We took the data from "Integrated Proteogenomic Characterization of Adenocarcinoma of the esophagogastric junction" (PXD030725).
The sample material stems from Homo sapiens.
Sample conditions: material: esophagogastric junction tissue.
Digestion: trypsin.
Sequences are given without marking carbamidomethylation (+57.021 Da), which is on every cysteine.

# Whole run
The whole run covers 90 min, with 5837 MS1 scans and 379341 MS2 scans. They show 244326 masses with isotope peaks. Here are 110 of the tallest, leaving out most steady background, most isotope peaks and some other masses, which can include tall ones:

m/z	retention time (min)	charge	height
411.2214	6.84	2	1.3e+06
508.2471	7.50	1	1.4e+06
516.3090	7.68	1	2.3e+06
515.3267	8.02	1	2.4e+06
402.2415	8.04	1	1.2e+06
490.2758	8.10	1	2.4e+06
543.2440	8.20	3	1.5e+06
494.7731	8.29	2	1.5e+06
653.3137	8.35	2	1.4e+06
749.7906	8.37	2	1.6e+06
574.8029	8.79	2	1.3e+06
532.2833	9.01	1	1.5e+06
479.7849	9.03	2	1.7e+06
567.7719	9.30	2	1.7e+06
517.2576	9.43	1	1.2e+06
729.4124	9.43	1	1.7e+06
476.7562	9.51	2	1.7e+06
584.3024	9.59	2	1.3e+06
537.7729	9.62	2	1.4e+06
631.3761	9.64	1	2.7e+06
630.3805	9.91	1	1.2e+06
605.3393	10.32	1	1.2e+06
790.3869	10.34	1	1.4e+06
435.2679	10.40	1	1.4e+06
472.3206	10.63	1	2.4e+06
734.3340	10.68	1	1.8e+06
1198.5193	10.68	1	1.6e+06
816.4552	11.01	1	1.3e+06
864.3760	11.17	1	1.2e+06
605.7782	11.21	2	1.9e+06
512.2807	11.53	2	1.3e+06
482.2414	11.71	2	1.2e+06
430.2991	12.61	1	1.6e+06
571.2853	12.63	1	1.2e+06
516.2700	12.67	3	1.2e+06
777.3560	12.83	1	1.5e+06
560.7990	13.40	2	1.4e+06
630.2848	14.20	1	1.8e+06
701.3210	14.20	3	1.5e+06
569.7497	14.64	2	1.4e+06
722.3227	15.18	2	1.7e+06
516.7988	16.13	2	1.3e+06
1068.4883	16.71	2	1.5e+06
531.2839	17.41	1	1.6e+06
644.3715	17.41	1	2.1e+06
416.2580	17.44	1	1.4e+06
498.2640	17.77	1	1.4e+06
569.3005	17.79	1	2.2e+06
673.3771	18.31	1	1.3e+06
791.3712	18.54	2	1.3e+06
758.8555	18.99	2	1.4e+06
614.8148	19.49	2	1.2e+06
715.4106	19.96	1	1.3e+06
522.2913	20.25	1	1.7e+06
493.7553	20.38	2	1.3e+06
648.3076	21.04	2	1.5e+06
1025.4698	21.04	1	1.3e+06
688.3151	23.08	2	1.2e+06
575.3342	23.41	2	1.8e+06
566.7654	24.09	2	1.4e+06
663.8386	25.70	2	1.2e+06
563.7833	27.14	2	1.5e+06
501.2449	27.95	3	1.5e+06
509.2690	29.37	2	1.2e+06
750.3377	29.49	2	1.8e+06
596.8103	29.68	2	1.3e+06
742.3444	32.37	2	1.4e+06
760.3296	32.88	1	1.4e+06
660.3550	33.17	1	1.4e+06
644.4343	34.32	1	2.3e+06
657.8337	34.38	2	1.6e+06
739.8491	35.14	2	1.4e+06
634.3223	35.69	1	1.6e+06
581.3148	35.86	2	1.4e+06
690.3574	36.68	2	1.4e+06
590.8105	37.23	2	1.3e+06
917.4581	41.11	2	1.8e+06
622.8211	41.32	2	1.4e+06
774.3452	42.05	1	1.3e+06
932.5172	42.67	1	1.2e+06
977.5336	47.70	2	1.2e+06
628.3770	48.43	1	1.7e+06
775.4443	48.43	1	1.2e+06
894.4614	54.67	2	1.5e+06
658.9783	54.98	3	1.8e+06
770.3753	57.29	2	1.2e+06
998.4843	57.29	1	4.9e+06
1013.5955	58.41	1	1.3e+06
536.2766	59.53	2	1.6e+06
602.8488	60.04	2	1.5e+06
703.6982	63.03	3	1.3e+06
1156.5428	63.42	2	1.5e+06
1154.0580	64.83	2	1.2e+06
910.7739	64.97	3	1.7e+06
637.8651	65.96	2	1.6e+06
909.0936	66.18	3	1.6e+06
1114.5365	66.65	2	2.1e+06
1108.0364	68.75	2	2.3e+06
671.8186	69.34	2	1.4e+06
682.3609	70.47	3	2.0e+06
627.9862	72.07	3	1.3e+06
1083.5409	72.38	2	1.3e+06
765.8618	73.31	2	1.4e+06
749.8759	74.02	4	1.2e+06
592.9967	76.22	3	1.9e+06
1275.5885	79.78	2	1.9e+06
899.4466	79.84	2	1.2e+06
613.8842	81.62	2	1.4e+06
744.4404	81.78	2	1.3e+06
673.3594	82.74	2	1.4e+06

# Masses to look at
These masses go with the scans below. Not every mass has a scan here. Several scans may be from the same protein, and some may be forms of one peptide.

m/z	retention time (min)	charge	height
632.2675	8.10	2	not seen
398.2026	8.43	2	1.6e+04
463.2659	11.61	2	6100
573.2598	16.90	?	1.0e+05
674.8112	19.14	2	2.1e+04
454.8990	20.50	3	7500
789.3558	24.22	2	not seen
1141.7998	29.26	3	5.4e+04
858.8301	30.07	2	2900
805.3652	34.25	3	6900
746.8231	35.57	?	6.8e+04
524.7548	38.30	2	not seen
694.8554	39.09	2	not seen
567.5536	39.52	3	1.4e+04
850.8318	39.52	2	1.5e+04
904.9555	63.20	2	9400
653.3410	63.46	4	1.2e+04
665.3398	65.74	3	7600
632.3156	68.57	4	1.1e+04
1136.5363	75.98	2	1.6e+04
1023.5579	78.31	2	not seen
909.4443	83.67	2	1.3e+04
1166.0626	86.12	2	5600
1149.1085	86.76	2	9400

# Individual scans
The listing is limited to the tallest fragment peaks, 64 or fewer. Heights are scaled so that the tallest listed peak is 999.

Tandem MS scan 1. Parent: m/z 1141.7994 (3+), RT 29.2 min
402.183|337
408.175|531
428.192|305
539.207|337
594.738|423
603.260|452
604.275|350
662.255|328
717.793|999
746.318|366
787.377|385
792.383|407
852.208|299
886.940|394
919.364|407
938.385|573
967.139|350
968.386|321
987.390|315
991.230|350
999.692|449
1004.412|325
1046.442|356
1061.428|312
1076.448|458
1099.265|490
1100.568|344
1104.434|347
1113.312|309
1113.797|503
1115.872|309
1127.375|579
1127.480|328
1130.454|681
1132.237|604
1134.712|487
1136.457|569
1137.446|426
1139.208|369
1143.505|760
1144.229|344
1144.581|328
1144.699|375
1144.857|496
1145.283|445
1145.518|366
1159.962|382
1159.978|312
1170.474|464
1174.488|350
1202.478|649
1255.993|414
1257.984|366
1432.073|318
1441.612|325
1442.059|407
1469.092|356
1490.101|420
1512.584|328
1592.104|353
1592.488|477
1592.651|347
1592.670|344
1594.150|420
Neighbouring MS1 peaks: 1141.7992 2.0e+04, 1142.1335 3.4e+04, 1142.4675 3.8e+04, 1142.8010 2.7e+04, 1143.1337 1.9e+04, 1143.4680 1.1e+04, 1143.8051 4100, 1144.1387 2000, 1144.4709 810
Sequences that fit:
* IQCAAGYEQSEHNVCQDIDECTAGTHNCR	60%
Protein: EGF-containing fibulin-like extracellular matrix protein 1 (EFEMP1, Q12805), if the peptide is right
Fragment assignments: y(7)++ 408.175; y(9) 1076.448; y(16)++ 968.386; b(3) 402.183; b(16)++ 938.385; b(20)++ 1174.488; y(10)-NH3++ 594.738; y(24)-NH3++ 1432.073; b(7)-H2O 746.318; b(9)-NH3 1004.412; b(17)-NH3++ 987.390

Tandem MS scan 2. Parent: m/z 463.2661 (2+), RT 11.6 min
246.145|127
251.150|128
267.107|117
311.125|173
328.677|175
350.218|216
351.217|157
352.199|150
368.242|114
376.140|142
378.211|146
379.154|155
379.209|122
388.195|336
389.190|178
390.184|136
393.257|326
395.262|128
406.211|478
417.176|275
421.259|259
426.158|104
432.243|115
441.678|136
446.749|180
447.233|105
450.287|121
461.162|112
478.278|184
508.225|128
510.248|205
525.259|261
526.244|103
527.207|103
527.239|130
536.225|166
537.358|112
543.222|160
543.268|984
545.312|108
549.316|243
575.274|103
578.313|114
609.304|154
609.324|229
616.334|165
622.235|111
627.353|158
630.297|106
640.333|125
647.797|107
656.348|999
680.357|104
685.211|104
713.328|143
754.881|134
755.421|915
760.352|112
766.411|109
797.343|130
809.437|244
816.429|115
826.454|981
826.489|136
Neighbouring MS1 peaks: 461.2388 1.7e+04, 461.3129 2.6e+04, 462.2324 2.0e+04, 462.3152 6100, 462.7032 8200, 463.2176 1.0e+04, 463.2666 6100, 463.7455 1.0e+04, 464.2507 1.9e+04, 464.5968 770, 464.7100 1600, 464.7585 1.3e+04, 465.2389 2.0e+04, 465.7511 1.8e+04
Sequences that fit:
* VAVIHQMK	99%
Protein: Elongation factor-like GTPase 1 (EFL1, Q7Z2Z2)
Fragment assignments: y(3) 406.211; y(4) 543.268; y(5) 656.348; y(5)++ 328.677; y(6) 755.421; y(6)++ 378.211; y(7) 826.454; y(3)-H2O 388.195; y(3)-NH3 389.190; y(4)-H2O 525.259; y(4)-NH3 526.244; y(7)-NH3 809.437; internal VIH 350.218; internal IHQ 379.209; internal IHQM 510.248

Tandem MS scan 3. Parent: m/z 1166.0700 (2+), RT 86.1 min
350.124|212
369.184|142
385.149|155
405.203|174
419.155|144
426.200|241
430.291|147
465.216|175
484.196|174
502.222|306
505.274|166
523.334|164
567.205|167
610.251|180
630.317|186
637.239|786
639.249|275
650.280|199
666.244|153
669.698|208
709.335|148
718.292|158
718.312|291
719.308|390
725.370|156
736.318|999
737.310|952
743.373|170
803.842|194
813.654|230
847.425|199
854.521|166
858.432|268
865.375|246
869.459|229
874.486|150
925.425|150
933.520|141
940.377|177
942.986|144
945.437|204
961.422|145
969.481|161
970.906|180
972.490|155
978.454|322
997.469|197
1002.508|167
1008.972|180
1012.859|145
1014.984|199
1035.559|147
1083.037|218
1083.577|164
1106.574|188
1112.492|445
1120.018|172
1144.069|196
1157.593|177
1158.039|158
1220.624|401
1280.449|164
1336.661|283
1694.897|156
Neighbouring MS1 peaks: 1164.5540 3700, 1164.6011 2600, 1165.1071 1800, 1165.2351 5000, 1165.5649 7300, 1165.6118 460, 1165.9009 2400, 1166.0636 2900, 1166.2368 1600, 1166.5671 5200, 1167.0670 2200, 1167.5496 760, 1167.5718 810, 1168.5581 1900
Sequences that fit:
* ESSFDAVFLDPFDTCGLIVAK	60%
Protein: UDP-glucuronosyltransferase 1A10 (UGT1A10, Q9HAW8), if the peptide is right
Fragment assignments: y(11) 1220.624; y(15) 1694.897; b(6) 637.239; b(7) 736.318; y(10)-NH3 1106.574; b(7)-H2O 718.312; b(8)-H2O 865.375; b(9)-H2O 978.454

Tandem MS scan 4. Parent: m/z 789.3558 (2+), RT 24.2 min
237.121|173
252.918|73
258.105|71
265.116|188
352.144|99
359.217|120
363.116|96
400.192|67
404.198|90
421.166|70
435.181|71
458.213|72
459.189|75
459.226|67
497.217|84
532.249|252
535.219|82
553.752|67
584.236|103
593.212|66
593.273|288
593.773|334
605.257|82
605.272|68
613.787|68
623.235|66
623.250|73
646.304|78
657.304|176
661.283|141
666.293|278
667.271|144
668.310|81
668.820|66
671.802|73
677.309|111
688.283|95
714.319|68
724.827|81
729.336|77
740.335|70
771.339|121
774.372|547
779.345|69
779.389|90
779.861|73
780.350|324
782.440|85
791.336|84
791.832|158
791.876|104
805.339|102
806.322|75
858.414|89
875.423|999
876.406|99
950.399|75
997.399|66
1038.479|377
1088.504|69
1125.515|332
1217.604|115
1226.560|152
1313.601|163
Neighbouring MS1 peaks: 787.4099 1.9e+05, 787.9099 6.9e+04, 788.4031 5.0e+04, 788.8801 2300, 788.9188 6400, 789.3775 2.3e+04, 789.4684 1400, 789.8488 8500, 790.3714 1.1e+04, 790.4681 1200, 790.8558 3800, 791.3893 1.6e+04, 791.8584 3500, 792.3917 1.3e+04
Sequences that fit:
* TYSTSYTLEDQNR	99%
Protein: UDP-glucuronosyltransferase 1A10 (UGT1A10, Q9HAW8)
Fragment assignments: y(4) 532.249; y(5) 661.283; y(6) 774.372; y(7) 875.423; y(8) 1038.479; y(9) 1125.515; y(10) 1226.560; y(10)++ 613.787; y(11) 1313.601; y(11)++ 657.304; b(2) 265.116; b(3) 352.144; y(3)-NH3 400.192; y(10)-NH3++ 605.272; b(4)-H2O 435.181; a(2) 237.121; precursor-H2O++ 780.350

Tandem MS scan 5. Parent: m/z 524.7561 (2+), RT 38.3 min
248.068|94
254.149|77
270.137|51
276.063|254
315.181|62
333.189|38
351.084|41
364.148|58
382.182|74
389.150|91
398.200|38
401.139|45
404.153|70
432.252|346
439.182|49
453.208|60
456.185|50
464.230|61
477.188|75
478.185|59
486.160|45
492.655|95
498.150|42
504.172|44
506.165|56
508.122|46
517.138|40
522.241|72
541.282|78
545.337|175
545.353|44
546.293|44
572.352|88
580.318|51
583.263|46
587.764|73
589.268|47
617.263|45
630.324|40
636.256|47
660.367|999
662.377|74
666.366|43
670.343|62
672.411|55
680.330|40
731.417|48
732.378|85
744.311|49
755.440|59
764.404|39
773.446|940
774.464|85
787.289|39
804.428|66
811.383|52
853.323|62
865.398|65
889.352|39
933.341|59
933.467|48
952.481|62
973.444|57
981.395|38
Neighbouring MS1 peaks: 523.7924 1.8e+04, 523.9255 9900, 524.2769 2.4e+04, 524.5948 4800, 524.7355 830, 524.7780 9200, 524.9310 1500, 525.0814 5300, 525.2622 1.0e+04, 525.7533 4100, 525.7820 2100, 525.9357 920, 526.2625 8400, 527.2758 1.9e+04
Sequences that fit:
* CDLDLKER	40%
* CLDDLKER	30%
Fragment assignments (best match): y(3) 432.252; y(4) 545.337; y(5) 660.367; y(6) 773.446; b(2) 276.063; b(3) 389.150; b(4) 504.172; b(5) 617.263; y(6)-H2O 755.440; b(4)-H2O 486.160; a(2) 248.068

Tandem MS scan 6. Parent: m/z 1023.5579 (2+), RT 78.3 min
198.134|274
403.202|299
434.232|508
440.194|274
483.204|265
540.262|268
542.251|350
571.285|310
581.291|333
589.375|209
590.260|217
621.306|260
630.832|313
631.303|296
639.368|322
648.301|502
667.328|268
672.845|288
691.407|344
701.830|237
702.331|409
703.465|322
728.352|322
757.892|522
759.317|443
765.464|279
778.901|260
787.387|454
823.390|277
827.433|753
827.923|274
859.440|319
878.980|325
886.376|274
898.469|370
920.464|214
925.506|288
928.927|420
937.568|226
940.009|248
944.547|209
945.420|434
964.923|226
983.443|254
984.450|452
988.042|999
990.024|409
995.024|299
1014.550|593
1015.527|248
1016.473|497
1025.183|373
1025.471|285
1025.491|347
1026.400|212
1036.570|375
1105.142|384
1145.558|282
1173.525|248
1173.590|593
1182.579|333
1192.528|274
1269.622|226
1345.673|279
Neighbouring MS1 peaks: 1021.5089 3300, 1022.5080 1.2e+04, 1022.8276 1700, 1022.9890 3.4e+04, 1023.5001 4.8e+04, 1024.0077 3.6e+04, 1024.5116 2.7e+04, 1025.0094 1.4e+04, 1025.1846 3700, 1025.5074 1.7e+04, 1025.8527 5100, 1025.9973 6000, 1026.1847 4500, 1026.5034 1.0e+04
Sequences that fit: none found

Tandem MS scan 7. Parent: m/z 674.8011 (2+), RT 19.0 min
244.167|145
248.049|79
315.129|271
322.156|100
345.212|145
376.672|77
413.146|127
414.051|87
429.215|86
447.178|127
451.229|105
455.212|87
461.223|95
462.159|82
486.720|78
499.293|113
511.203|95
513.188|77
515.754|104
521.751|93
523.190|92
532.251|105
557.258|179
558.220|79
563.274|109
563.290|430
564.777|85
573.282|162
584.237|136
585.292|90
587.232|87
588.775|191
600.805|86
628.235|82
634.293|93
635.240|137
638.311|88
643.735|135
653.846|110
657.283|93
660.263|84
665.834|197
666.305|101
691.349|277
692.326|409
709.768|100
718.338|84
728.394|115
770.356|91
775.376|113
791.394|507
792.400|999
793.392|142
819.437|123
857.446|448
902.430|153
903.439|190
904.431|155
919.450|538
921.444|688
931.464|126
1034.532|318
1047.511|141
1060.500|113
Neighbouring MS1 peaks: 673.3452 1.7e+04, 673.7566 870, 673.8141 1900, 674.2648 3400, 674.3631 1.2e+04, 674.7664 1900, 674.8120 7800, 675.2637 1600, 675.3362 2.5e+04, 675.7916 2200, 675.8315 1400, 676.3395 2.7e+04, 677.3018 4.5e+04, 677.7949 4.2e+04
Sequences that fit:
* GDEQQVESMTPK	99%
Protein: Elongation factor-like GTPase 1 (EFL1, Q7Z2Z2)
Fragment assignments: y(2) 244.167; y(3) 345.212; y(5) 563.290; y(6) 692.326; y(7) 791.394; y(8) 919.450; y(9) 1047.511; y(10)++ 588.775; b(5) 558.220; b(6) 657.283; y(8)-NH3 902.430; y(8)-H2O++ 451.229; y(9)-NH3++ 515.754

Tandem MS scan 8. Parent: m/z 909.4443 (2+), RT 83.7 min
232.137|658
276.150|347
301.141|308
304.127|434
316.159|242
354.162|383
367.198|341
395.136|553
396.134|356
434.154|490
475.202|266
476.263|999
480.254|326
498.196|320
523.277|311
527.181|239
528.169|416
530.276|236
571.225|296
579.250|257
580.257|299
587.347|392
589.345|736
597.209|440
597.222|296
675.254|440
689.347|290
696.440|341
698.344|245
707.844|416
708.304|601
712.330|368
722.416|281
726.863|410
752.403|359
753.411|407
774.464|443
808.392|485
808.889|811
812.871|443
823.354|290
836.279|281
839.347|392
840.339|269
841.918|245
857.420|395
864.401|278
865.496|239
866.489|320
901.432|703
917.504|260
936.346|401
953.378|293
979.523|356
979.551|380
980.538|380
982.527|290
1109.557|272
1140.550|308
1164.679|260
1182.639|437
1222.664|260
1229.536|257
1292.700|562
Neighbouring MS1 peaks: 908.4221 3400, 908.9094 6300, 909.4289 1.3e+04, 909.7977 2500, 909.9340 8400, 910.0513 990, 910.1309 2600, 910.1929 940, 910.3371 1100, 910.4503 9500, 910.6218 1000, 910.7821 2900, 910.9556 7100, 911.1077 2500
Sequences that fit:
* MAYCALENLYLLMGR	99%
Protein: Elongation factor-like GTPase 1 (EFL1, Q7Z2Z2)
Fragment assignments: y(2) 232.137; y(4) 476.263; y(5) 589.345; y(6) 752.403; y(7) 865.496; y(8) 979.551; y(11) 1292.700; y(12)++ 726.863; y(13)++ 808.392; b(5) 597.222; b(7) 839.347; b(8) 953.378; b(10) 1229.536; b(8)-NH3 936.346; internal AYC 395.136; y(13)++ isotope 808.889

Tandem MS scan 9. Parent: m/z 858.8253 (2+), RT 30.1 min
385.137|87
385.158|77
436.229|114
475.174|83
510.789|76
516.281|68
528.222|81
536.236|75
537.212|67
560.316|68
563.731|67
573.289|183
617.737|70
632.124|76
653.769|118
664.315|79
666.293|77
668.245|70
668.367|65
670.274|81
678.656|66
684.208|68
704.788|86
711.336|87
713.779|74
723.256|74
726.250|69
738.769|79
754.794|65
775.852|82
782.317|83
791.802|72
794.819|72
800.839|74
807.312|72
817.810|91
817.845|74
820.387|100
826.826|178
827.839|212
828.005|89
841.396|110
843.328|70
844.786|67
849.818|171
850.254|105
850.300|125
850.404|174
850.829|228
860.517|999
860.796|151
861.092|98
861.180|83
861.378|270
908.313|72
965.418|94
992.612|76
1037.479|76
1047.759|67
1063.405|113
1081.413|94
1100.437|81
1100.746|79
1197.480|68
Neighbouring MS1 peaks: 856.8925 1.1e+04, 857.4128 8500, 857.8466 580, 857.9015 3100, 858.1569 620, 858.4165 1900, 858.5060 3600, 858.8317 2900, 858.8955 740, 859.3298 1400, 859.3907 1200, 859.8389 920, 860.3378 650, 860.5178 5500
Sequences that fit:
* EDEM(+15.99)CWNYHGGFR	90%
Protein: EGF-containing fibulin-like extracellular matrix protein 1 (EFEMP1, Q12805)
Fragment assignments: y(4) 436.229; y(5) 573.289; y(7) 850.404; precursor-CH4SO++ 826.826; precursor-H2O++ 849.818

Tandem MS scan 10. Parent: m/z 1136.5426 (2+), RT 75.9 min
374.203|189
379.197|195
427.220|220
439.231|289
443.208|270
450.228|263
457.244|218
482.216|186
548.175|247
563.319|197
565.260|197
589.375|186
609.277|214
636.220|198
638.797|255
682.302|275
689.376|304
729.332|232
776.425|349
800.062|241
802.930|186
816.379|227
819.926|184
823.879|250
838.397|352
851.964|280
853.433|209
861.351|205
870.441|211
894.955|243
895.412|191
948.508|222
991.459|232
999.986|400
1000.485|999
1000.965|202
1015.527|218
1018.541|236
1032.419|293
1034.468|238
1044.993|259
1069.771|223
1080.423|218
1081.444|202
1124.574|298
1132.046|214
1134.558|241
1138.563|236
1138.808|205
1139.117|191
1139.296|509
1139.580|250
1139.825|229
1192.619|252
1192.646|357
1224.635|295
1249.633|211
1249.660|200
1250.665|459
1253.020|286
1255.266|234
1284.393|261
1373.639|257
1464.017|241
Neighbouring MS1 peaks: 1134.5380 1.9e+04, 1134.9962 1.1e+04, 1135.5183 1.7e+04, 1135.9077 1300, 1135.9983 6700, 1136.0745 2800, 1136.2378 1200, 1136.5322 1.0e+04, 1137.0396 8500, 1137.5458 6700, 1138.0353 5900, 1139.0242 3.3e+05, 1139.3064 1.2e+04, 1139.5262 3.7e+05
Sequences that fit:
* GESPLTDCYGPFSGQLIATMK	90%
Protein: Elongation factor-like GTPase 1 (EFL1, Q7Z2Z2)
Fragment assignments: y(3) 379.197; y(4) 450.228; y(5) 563.319; y(9) 948.508; y(11) 1192.646; y(12) 1249.660; y(18)++ 999.986; b(10) 1080.423; y(18)-NH3++ 991.459; b(7)-H2O 682.302

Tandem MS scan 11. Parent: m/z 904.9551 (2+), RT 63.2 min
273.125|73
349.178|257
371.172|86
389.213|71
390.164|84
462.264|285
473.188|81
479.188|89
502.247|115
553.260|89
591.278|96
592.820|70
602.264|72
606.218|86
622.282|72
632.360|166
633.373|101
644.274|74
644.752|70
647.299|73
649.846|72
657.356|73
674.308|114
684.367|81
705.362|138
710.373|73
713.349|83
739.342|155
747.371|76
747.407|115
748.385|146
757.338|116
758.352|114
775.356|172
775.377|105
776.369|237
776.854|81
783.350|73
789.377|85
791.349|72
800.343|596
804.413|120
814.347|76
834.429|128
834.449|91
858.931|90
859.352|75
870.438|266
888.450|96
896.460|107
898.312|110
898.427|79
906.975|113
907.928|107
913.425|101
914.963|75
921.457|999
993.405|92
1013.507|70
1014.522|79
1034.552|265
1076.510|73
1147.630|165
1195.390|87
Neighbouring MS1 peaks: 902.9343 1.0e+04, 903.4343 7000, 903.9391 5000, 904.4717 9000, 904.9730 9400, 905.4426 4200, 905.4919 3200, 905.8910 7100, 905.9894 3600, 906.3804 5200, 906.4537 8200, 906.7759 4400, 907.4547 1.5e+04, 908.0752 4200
Sequences that fit:
* TTLADCLISSN(+0.98)GIISSR	98%
Protein: Elongation factor-like GTPase 1 (EFL1, Q7Z2Z2)
Fragment assignments: y(3) 349.178; y(4) 462.264; y(7) 747.407; y(8) 834.429; y(9) 921.457; y(10) 1034.552; y(11) 1147.630; y(14)++ 747.371; b(5) 502.247; b(7) 775.356; b(8) 888.450; b(6)-H2O 644.274; b(8)-H2O 870.438; precursor-NH3++ 896.460

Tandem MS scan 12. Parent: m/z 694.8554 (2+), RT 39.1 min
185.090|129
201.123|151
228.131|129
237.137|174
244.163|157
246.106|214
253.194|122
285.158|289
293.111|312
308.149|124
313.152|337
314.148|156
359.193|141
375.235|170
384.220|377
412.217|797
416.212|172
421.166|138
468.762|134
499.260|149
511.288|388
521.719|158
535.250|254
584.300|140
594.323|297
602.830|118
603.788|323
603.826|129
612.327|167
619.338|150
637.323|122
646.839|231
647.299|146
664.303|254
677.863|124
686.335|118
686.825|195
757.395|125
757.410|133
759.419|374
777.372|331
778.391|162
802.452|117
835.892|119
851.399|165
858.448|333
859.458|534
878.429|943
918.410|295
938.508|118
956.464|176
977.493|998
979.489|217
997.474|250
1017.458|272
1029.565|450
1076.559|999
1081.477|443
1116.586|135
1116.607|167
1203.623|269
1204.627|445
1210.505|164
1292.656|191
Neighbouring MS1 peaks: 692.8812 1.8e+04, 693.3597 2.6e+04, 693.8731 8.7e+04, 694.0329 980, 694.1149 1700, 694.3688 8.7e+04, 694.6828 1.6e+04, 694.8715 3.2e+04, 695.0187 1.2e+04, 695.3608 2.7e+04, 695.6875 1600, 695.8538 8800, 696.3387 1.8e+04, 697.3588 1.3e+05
Sequences that fit:
* PSGAVVTLECVEK	90%
Fragment assignments: y(4) 535.250; y(5) 664.303; y(6) 777.372; y(7) 878.429; y(8) 977.493; y(9) 1076.559; y(11) 1204.627; b(2) 185.090; b(4) 313.152; b(5) 412.217; b(6) 511.288; b(7) 612.327; y(12)-H2O++ 637.323; b(7)-H2O 594.323; a(5) 384.220; precursor-NH3++ 686.335; internal GAV 228.131

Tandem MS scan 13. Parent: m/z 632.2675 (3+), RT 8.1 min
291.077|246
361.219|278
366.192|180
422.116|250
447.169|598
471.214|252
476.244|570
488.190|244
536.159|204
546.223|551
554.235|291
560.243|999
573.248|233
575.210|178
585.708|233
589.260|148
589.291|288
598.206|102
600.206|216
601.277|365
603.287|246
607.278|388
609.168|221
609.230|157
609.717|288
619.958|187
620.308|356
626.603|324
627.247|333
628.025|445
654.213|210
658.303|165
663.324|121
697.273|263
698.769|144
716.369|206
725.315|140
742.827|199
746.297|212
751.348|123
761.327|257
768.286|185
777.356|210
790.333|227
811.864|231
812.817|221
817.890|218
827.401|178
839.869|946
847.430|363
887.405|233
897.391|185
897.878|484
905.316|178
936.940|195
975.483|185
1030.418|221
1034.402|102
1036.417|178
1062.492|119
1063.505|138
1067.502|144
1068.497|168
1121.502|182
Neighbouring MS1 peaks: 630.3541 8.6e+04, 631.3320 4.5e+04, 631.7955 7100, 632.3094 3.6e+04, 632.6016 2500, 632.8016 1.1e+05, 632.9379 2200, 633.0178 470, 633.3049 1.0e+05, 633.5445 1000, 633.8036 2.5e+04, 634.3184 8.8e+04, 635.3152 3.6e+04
Sequences that fit:
* TDTEDEHSHHVMDSVR	90%
Protein: Tetratricopeptide repeat protein 5 (TTC5, Q8N0Z6)
Fragment assignments: y(3) 361.219; y(4) 476.244; y(5) 607.278; y(9) 1067.502; y(14)++ 839.869; y(14)+++ 560.243; y(15)++ 897.391; b(4) 447.169; y(11)-H2O++ 658.303; precursor-NH3+++ 626.603; y(9) isotope 1068.497

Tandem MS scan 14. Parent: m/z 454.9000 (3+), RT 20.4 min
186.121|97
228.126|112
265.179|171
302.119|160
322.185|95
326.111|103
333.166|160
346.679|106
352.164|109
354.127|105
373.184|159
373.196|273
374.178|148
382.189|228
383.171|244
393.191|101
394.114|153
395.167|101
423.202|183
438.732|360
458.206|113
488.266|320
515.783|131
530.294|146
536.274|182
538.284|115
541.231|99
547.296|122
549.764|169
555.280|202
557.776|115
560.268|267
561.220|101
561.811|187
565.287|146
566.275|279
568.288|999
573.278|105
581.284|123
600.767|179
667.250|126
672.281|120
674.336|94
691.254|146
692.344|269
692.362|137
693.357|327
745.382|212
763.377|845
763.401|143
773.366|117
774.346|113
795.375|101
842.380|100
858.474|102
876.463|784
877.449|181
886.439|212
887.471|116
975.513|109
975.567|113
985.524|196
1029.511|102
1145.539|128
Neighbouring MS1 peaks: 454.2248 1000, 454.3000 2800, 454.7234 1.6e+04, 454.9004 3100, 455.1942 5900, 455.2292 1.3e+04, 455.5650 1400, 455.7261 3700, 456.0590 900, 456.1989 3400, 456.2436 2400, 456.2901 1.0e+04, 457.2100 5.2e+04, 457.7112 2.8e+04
Sequences that fit:
* NICVLAHVDHGK	99%
Protein: Elongation factor-like GTPase 1 (EFL1, Q7Z2Z2)
Fragment assignments: y(5) 555.280; y(6) 692.344; y(6)++ 346.679; y(7) 763.377; y(7)++ 382.189; y(8) 876.463; y(8)++ 438.732; y(9) 975.513; y(9)++ 488.266; y(10)++ 568.288; y(2)-H2O 186.121; y(6)-H2O 674.336; y(7)-H2O 745.382; y(7)-H2O++ 373.196; y(8)-H2O 858.474; internal LAH 322.185; internal ICV 373.184

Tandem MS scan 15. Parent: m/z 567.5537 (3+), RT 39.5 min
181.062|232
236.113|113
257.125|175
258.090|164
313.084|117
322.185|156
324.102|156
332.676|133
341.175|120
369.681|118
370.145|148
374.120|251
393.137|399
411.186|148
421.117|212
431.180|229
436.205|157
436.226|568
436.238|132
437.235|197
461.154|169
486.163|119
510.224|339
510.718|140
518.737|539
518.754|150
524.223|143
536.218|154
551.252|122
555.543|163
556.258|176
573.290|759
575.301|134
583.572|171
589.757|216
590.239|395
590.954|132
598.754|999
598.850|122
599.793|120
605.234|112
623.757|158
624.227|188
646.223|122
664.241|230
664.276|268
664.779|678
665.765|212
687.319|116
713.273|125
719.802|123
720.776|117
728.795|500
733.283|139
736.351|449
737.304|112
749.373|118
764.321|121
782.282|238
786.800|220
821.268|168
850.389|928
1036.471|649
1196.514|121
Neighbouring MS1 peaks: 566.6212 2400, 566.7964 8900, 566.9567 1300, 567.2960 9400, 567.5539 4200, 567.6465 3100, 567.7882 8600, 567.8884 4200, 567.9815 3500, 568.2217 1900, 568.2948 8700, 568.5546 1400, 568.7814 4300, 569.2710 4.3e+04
Relative to scan 9, this peptide measures about 16.00 Da lighter. The peaks in common include scan 9's y(4), y(5) and y(7).
Sequences that fit:
* EDEMCWNYHGGFR	99%
Protein: EGF-containing fibulin-like extracellular matrix protein 1 (EFEMP1, Q12805)
Fragment assignments: y(2) 322.185; y(4) 436.226; y(5) 573.290; y(6) 736.351; y(7) 850.389; y(8) 1036.471; y(8)++ 518.737; y(9) 1196.514; y(9)++ 598.754; y(10)++ 664.276; y(11)++ 728.795; b(3) 374.120; y(5)-NH3 556.258; y(8)-NH3++ 510.224; y(9)-NH3++ 590.239; y(11)-H2O++ 719.802; b(9)-H2O++ 624.227; internal EMC 421.117

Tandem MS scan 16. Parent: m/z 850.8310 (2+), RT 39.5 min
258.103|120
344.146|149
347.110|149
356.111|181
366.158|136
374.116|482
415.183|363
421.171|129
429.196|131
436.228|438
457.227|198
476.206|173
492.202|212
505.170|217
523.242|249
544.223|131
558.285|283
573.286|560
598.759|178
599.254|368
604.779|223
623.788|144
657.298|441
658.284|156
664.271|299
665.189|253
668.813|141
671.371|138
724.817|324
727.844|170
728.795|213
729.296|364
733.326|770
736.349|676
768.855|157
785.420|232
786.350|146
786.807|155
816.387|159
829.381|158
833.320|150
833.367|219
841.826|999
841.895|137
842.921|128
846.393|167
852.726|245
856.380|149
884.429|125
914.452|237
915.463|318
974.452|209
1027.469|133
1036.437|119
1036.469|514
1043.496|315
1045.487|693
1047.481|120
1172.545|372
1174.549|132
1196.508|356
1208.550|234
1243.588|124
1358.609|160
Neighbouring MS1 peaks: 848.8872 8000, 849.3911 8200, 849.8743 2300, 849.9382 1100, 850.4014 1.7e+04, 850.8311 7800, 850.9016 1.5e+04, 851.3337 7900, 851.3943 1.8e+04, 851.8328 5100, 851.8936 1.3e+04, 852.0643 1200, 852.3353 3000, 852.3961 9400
Same neutral mass as scan 15, in a different charge state and at about the same time. Shared peaks include that scan's y(4), y(5), y(6), y(8), y(9), y(9)++, y(10)++ and y(11)++.
Sequences that fit:
* EDEMCWNYHGGFR	99%
Protein: EGF-containing fibulin-like extracellular matrix protein 1 (EFEMP1, Q12805)
Fragment assignments: y(4) 436.228; y(5) 573.286; y(6) 736.349; y(8) 1036.469; y(9) 1196.508; y(9)++ 598.759; y(10)++ 664.271; y(11)++ 728.795; b(3) 374.116; b(5) 665.189; y(7)-NH3 833.367; b(3)-H2O 356.111; precursor-H2O++ 841.826; y(11)++ isotope 729.296
Likely interfering peptide: IDLDAEEENIQEGPK (2+, m/z 850.39): b(4) 457.227; y(5) 558.285; y(6) 671.371; b(7) 786.350; y(8) 914.452; y(9) 1043.496

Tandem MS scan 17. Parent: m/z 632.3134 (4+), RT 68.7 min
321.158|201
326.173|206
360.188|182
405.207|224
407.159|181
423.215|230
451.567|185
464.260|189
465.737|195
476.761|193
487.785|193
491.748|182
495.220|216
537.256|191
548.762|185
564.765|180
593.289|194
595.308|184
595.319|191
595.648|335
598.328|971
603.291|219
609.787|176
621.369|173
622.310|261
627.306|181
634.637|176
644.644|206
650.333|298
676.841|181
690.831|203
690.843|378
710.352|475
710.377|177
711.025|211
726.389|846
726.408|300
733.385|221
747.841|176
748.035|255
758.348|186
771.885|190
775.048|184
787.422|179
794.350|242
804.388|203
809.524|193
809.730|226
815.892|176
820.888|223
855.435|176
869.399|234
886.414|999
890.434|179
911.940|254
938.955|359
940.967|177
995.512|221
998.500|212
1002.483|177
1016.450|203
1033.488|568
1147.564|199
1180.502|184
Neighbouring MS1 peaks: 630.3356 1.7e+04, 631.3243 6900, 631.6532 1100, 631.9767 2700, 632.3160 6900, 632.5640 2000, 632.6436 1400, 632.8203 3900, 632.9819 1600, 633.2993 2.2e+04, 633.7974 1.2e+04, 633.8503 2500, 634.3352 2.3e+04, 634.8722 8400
Sequences that fit:
* VWNHIVHLEDHLFCQYLFR	99%
Protein: UDP-glucuronosyltransferase 1A10 (UGT1A10, Q9HAW8)
Fragment assignments: y(4) 598.328; y(5) 726.389; y(6) 886.414; y(7) 1033.488; y(12)++ 820.888; y(13)+++ 593.289; y(14)++ 938.955; y(15)++ 995.512; y(18)+++ 809.730; b(4) 537.256; b(5) 650.333; b(10)++ 622.310; b(11)++ 690.843; y(6)-NH3 869.399; y(7)-NH3 1016.450; y(10)-H2O++ 690.831; internal NHIV 464.260; internal HLED 495.220

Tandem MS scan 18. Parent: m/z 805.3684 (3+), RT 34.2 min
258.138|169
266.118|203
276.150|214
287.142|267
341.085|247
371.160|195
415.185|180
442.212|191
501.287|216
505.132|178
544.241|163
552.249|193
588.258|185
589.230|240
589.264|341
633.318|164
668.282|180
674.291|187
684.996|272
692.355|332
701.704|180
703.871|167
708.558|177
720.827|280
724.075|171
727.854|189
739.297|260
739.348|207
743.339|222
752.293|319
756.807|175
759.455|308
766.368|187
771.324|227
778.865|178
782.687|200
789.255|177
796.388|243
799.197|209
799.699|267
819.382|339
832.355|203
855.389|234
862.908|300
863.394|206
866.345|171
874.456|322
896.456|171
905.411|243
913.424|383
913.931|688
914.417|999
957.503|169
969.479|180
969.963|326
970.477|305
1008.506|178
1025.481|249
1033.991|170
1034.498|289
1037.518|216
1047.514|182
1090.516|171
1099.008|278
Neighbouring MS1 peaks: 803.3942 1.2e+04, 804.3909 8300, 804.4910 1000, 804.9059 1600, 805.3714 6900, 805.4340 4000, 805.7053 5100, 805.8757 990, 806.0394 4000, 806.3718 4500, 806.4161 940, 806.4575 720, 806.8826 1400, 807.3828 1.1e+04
Sequences that fit:
* SMEQLTSSLNEGENTHMIHQK	90%
Protein: Elongation factor-like GTPase 1 (EFL1, Q7Z2Z2)
Fragment assignments: y(8) 1008.506; y(14)++ 819.382; y(15)++ 862.908; y(16)++ 913.424; y(17)++ 969.963; y(18)++ 1033.991; b(5) 589.264; y(18)-NH3++ 1025.481; precursor-NH3+++ 799.699; y(16)++ isotope 913.931; y(18)++ isotope 1034.498

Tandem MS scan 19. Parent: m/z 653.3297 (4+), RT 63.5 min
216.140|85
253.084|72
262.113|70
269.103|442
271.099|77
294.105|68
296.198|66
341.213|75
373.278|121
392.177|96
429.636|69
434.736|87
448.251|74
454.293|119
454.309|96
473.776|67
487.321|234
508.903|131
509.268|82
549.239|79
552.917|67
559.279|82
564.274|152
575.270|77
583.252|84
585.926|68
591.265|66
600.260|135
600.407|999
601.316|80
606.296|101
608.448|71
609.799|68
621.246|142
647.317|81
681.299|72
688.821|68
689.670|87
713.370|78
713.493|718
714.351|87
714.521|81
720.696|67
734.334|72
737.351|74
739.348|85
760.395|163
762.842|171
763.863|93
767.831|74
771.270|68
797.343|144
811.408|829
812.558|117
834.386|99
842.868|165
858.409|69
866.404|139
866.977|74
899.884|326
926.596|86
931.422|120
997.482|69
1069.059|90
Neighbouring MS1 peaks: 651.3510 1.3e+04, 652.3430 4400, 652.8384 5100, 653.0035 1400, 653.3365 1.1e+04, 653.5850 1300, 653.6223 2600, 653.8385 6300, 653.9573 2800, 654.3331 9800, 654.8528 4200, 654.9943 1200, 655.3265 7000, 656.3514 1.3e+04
Sequences that fit:
* MHPDLSPHLHTEECNVLINLLK	90%
Protein: COX assembly mitochondrial protein 2 homolog (CMC2, Q9NRP2)
Fragment assignments: y(3) 373.278; y(4) 487.321; y(5) 600.407; y(6) 713.493; y(7) 812.558; y(8) 926.596; b(2) 269.103; b(6) 681.299; b(13)++ 762.842; b(13)+++ 508.903; b(14)++ 842.868; b(15)++ 899.884; b(15)+++ 600.260; internal PDLSPH 647.317

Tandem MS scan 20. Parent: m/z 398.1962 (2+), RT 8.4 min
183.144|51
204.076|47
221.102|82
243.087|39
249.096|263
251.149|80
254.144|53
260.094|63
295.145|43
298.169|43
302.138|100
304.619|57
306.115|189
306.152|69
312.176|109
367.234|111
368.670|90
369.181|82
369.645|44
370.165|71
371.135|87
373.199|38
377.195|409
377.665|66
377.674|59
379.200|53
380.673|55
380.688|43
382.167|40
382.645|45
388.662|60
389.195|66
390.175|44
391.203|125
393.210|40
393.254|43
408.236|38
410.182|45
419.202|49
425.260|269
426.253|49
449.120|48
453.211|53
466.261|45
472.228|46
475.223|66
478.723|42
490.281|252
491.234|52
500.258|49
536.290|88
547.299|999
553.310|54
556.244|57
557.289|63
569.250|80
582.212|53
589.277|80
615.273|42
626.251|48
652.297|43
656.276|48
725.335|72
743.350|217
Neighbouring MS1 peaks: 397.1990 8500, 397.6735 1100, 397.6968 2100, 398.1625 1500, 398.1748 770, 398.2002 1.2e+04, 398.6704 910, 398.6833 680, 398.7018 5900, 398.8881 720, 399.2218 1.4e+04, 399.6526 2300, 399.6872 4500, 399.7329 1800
Sequences that fit: none found

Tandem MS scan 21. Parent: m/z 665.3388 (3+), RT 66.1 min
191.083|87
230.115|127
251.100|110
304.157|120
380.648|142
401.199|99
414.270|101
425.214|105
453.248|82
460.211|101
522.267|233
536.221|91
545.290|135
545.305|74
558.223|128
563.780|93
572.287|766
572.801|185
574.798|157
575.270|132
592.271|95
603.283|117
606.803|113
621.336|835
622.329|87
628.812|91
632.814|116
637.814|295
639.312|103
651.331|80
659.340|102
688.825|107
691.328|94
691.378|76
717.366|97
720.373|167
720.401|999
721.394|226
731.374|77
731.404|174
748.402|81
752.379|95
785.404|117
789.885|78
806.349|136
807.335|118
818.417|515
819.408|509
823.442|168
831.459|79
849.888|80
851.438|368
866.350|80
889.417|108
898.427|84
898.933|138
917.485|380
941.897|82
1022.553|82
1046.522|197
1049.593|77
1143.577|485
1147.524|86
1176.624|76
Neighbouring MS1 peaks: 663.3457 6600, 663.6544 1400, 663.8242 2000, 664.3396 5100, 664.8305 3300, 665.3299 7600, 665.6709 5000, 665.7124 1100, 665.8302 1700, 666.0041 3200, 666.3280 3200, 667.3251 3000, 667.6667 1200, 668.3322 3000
Sequences that fit:
* GHEVVVVMPEVSWQLER	99%
Protein: UDP-glucuronosyltransferase 1A10 (UGT1A10, Q9HAW8)
Fragment assignments: y(2) 304.157; y(4) 545.305; y(5) 731.374; y(6) 818.417; y(7) 917.485; y(8) 1046.522; y(9) 1143.577; y(9)++ 572.287; y(10)++ 637.814; b(5) 522.267; b(6) 621.336; b(7) 720.401; b(8) 851.438; b(11) 1176.624; y(6)-NH3++ 401.199; y(9)-NH3++ 563.780; y(10)-H2O++ 628.812; a(8) 823.442; precursor-H2O+++ 659.340

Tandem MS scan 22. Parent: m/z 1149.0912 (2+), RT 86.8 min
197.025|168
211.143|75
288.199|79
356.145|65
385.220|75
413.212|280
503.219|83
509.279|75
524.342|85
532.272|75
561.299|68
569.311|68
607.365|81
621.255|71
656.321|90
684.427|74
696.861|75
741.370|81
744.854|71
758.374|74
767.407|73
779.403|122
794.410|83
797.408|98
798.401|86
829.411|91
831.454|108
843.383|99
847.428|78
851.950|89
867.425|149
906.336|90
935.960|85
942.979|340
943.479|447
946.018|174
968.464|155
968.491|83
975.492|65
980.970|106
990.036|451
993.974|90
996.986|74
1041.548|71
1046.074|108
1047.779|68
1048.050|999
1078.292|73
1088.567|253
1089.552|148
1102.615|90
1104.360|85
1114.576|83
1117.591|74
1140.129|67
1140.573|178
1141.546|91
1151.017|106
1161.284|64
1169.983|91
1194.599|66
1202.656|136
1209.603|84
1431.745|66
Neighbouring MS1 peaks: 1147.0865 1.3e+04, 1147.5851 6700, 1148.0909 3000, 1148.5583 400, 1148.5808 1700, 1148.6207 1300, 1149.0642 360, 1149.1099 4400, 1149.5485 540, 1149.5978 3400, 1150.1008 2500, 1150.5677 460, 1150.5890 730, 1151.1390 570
Sequences that fit:
* AMPLPEEVTQILEENSDLIR	90%
Protein: Elongation factor-like GTPase 1 (EFL1, Q7Z2Z2)
Fragment assignments: y(2) 288.199; y(8) 975.492; y(9) 1088.567; y(16)++ 942.979; y(18)++ 1048.050; b(8) 867.425; b(9) 968.464; b(11) 1209.603; y(7)-NH3 829.411; precursor-NH3++ 1140.573; internal PEE 356.145; y(16)++ isotope 943.479

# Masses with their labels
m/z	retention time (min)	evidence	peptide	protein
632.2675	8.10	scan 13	TDTEDEHSHHVMDSVR	TTC5
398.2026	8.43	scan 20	not assigned	-
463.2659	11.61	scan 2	VAVIHQMK	EFL1
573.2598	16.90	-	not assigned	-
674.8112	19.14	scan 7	GDEQQVESMTPK	EFL1
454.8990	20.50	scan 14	NICVLAHVDHGK	EFL1
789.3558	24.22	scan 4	TYSTSYTLEDQNR	UGT1A10
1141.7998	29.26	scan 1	IQCAAGYEQSEHNVCQDIDECTAGTHNCR (uncertain)	EFEMP1, if the peptide is right
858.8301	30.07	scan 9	EDEM(+15.99)CWNYHGGFR	EFEMP1
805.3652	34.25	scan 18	SMEQLTSSLNEGENTHMIHQK	EFL1
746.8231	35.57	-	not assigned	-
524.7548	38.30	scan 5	CDLDLKER (only a guess)	-
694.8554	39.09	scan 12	PSGAVVTLECVEK	-
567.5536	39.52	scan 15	EDEMCWNYHGGFR	EFEMP1
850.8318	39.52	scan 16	EDEMCWNYHGGFR	EFEMP1
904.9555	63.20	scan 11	TTLADCLISSN(+0.98)GIISSR	EFL1
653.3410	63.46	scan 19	MHPDLSPHLHTEECNVLINLLK	CMC2
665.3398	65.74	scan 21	GHEVVVVMPEVSWQLER	UGT1A10
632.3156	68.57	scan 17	VWNHIVHLEDHLFCQYLFR	UGT1A10
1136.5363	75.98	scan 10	GESPLTDCYGPFSGQLIATMK	EFL1
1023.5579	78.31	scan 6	not assigned	-
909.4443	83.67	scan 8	MAYCALENLYLLMGR	EFL1
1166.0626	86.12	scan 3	ESSFDAVFLDPFDTCGLIVAK (uncertain)	UGT1A10, if the peptide is right
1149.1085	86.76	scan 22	AMPLPEEVTQILEENSDLIR	EFL1

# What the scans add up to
- Scans 2, 7, 8, 10, 11, 14, 18 and 22: 8 peptides of Elongation factor-like GTPase 1 (EFL1, Q7Z2Z2). These scans cover residues 21-49, 482-493, 555-569, 715-722, 755-795 and 946-966 of its 1120 residues.
- Scans 4, 17 and 21: 3 peptides of UDP-glucuronosyltransferase 1A10 (UGT1A10, Q9HAW8). These scans cover residues 52-68, 76-88 and 207-225 of its 530 residues. Scan 3 may belong here too.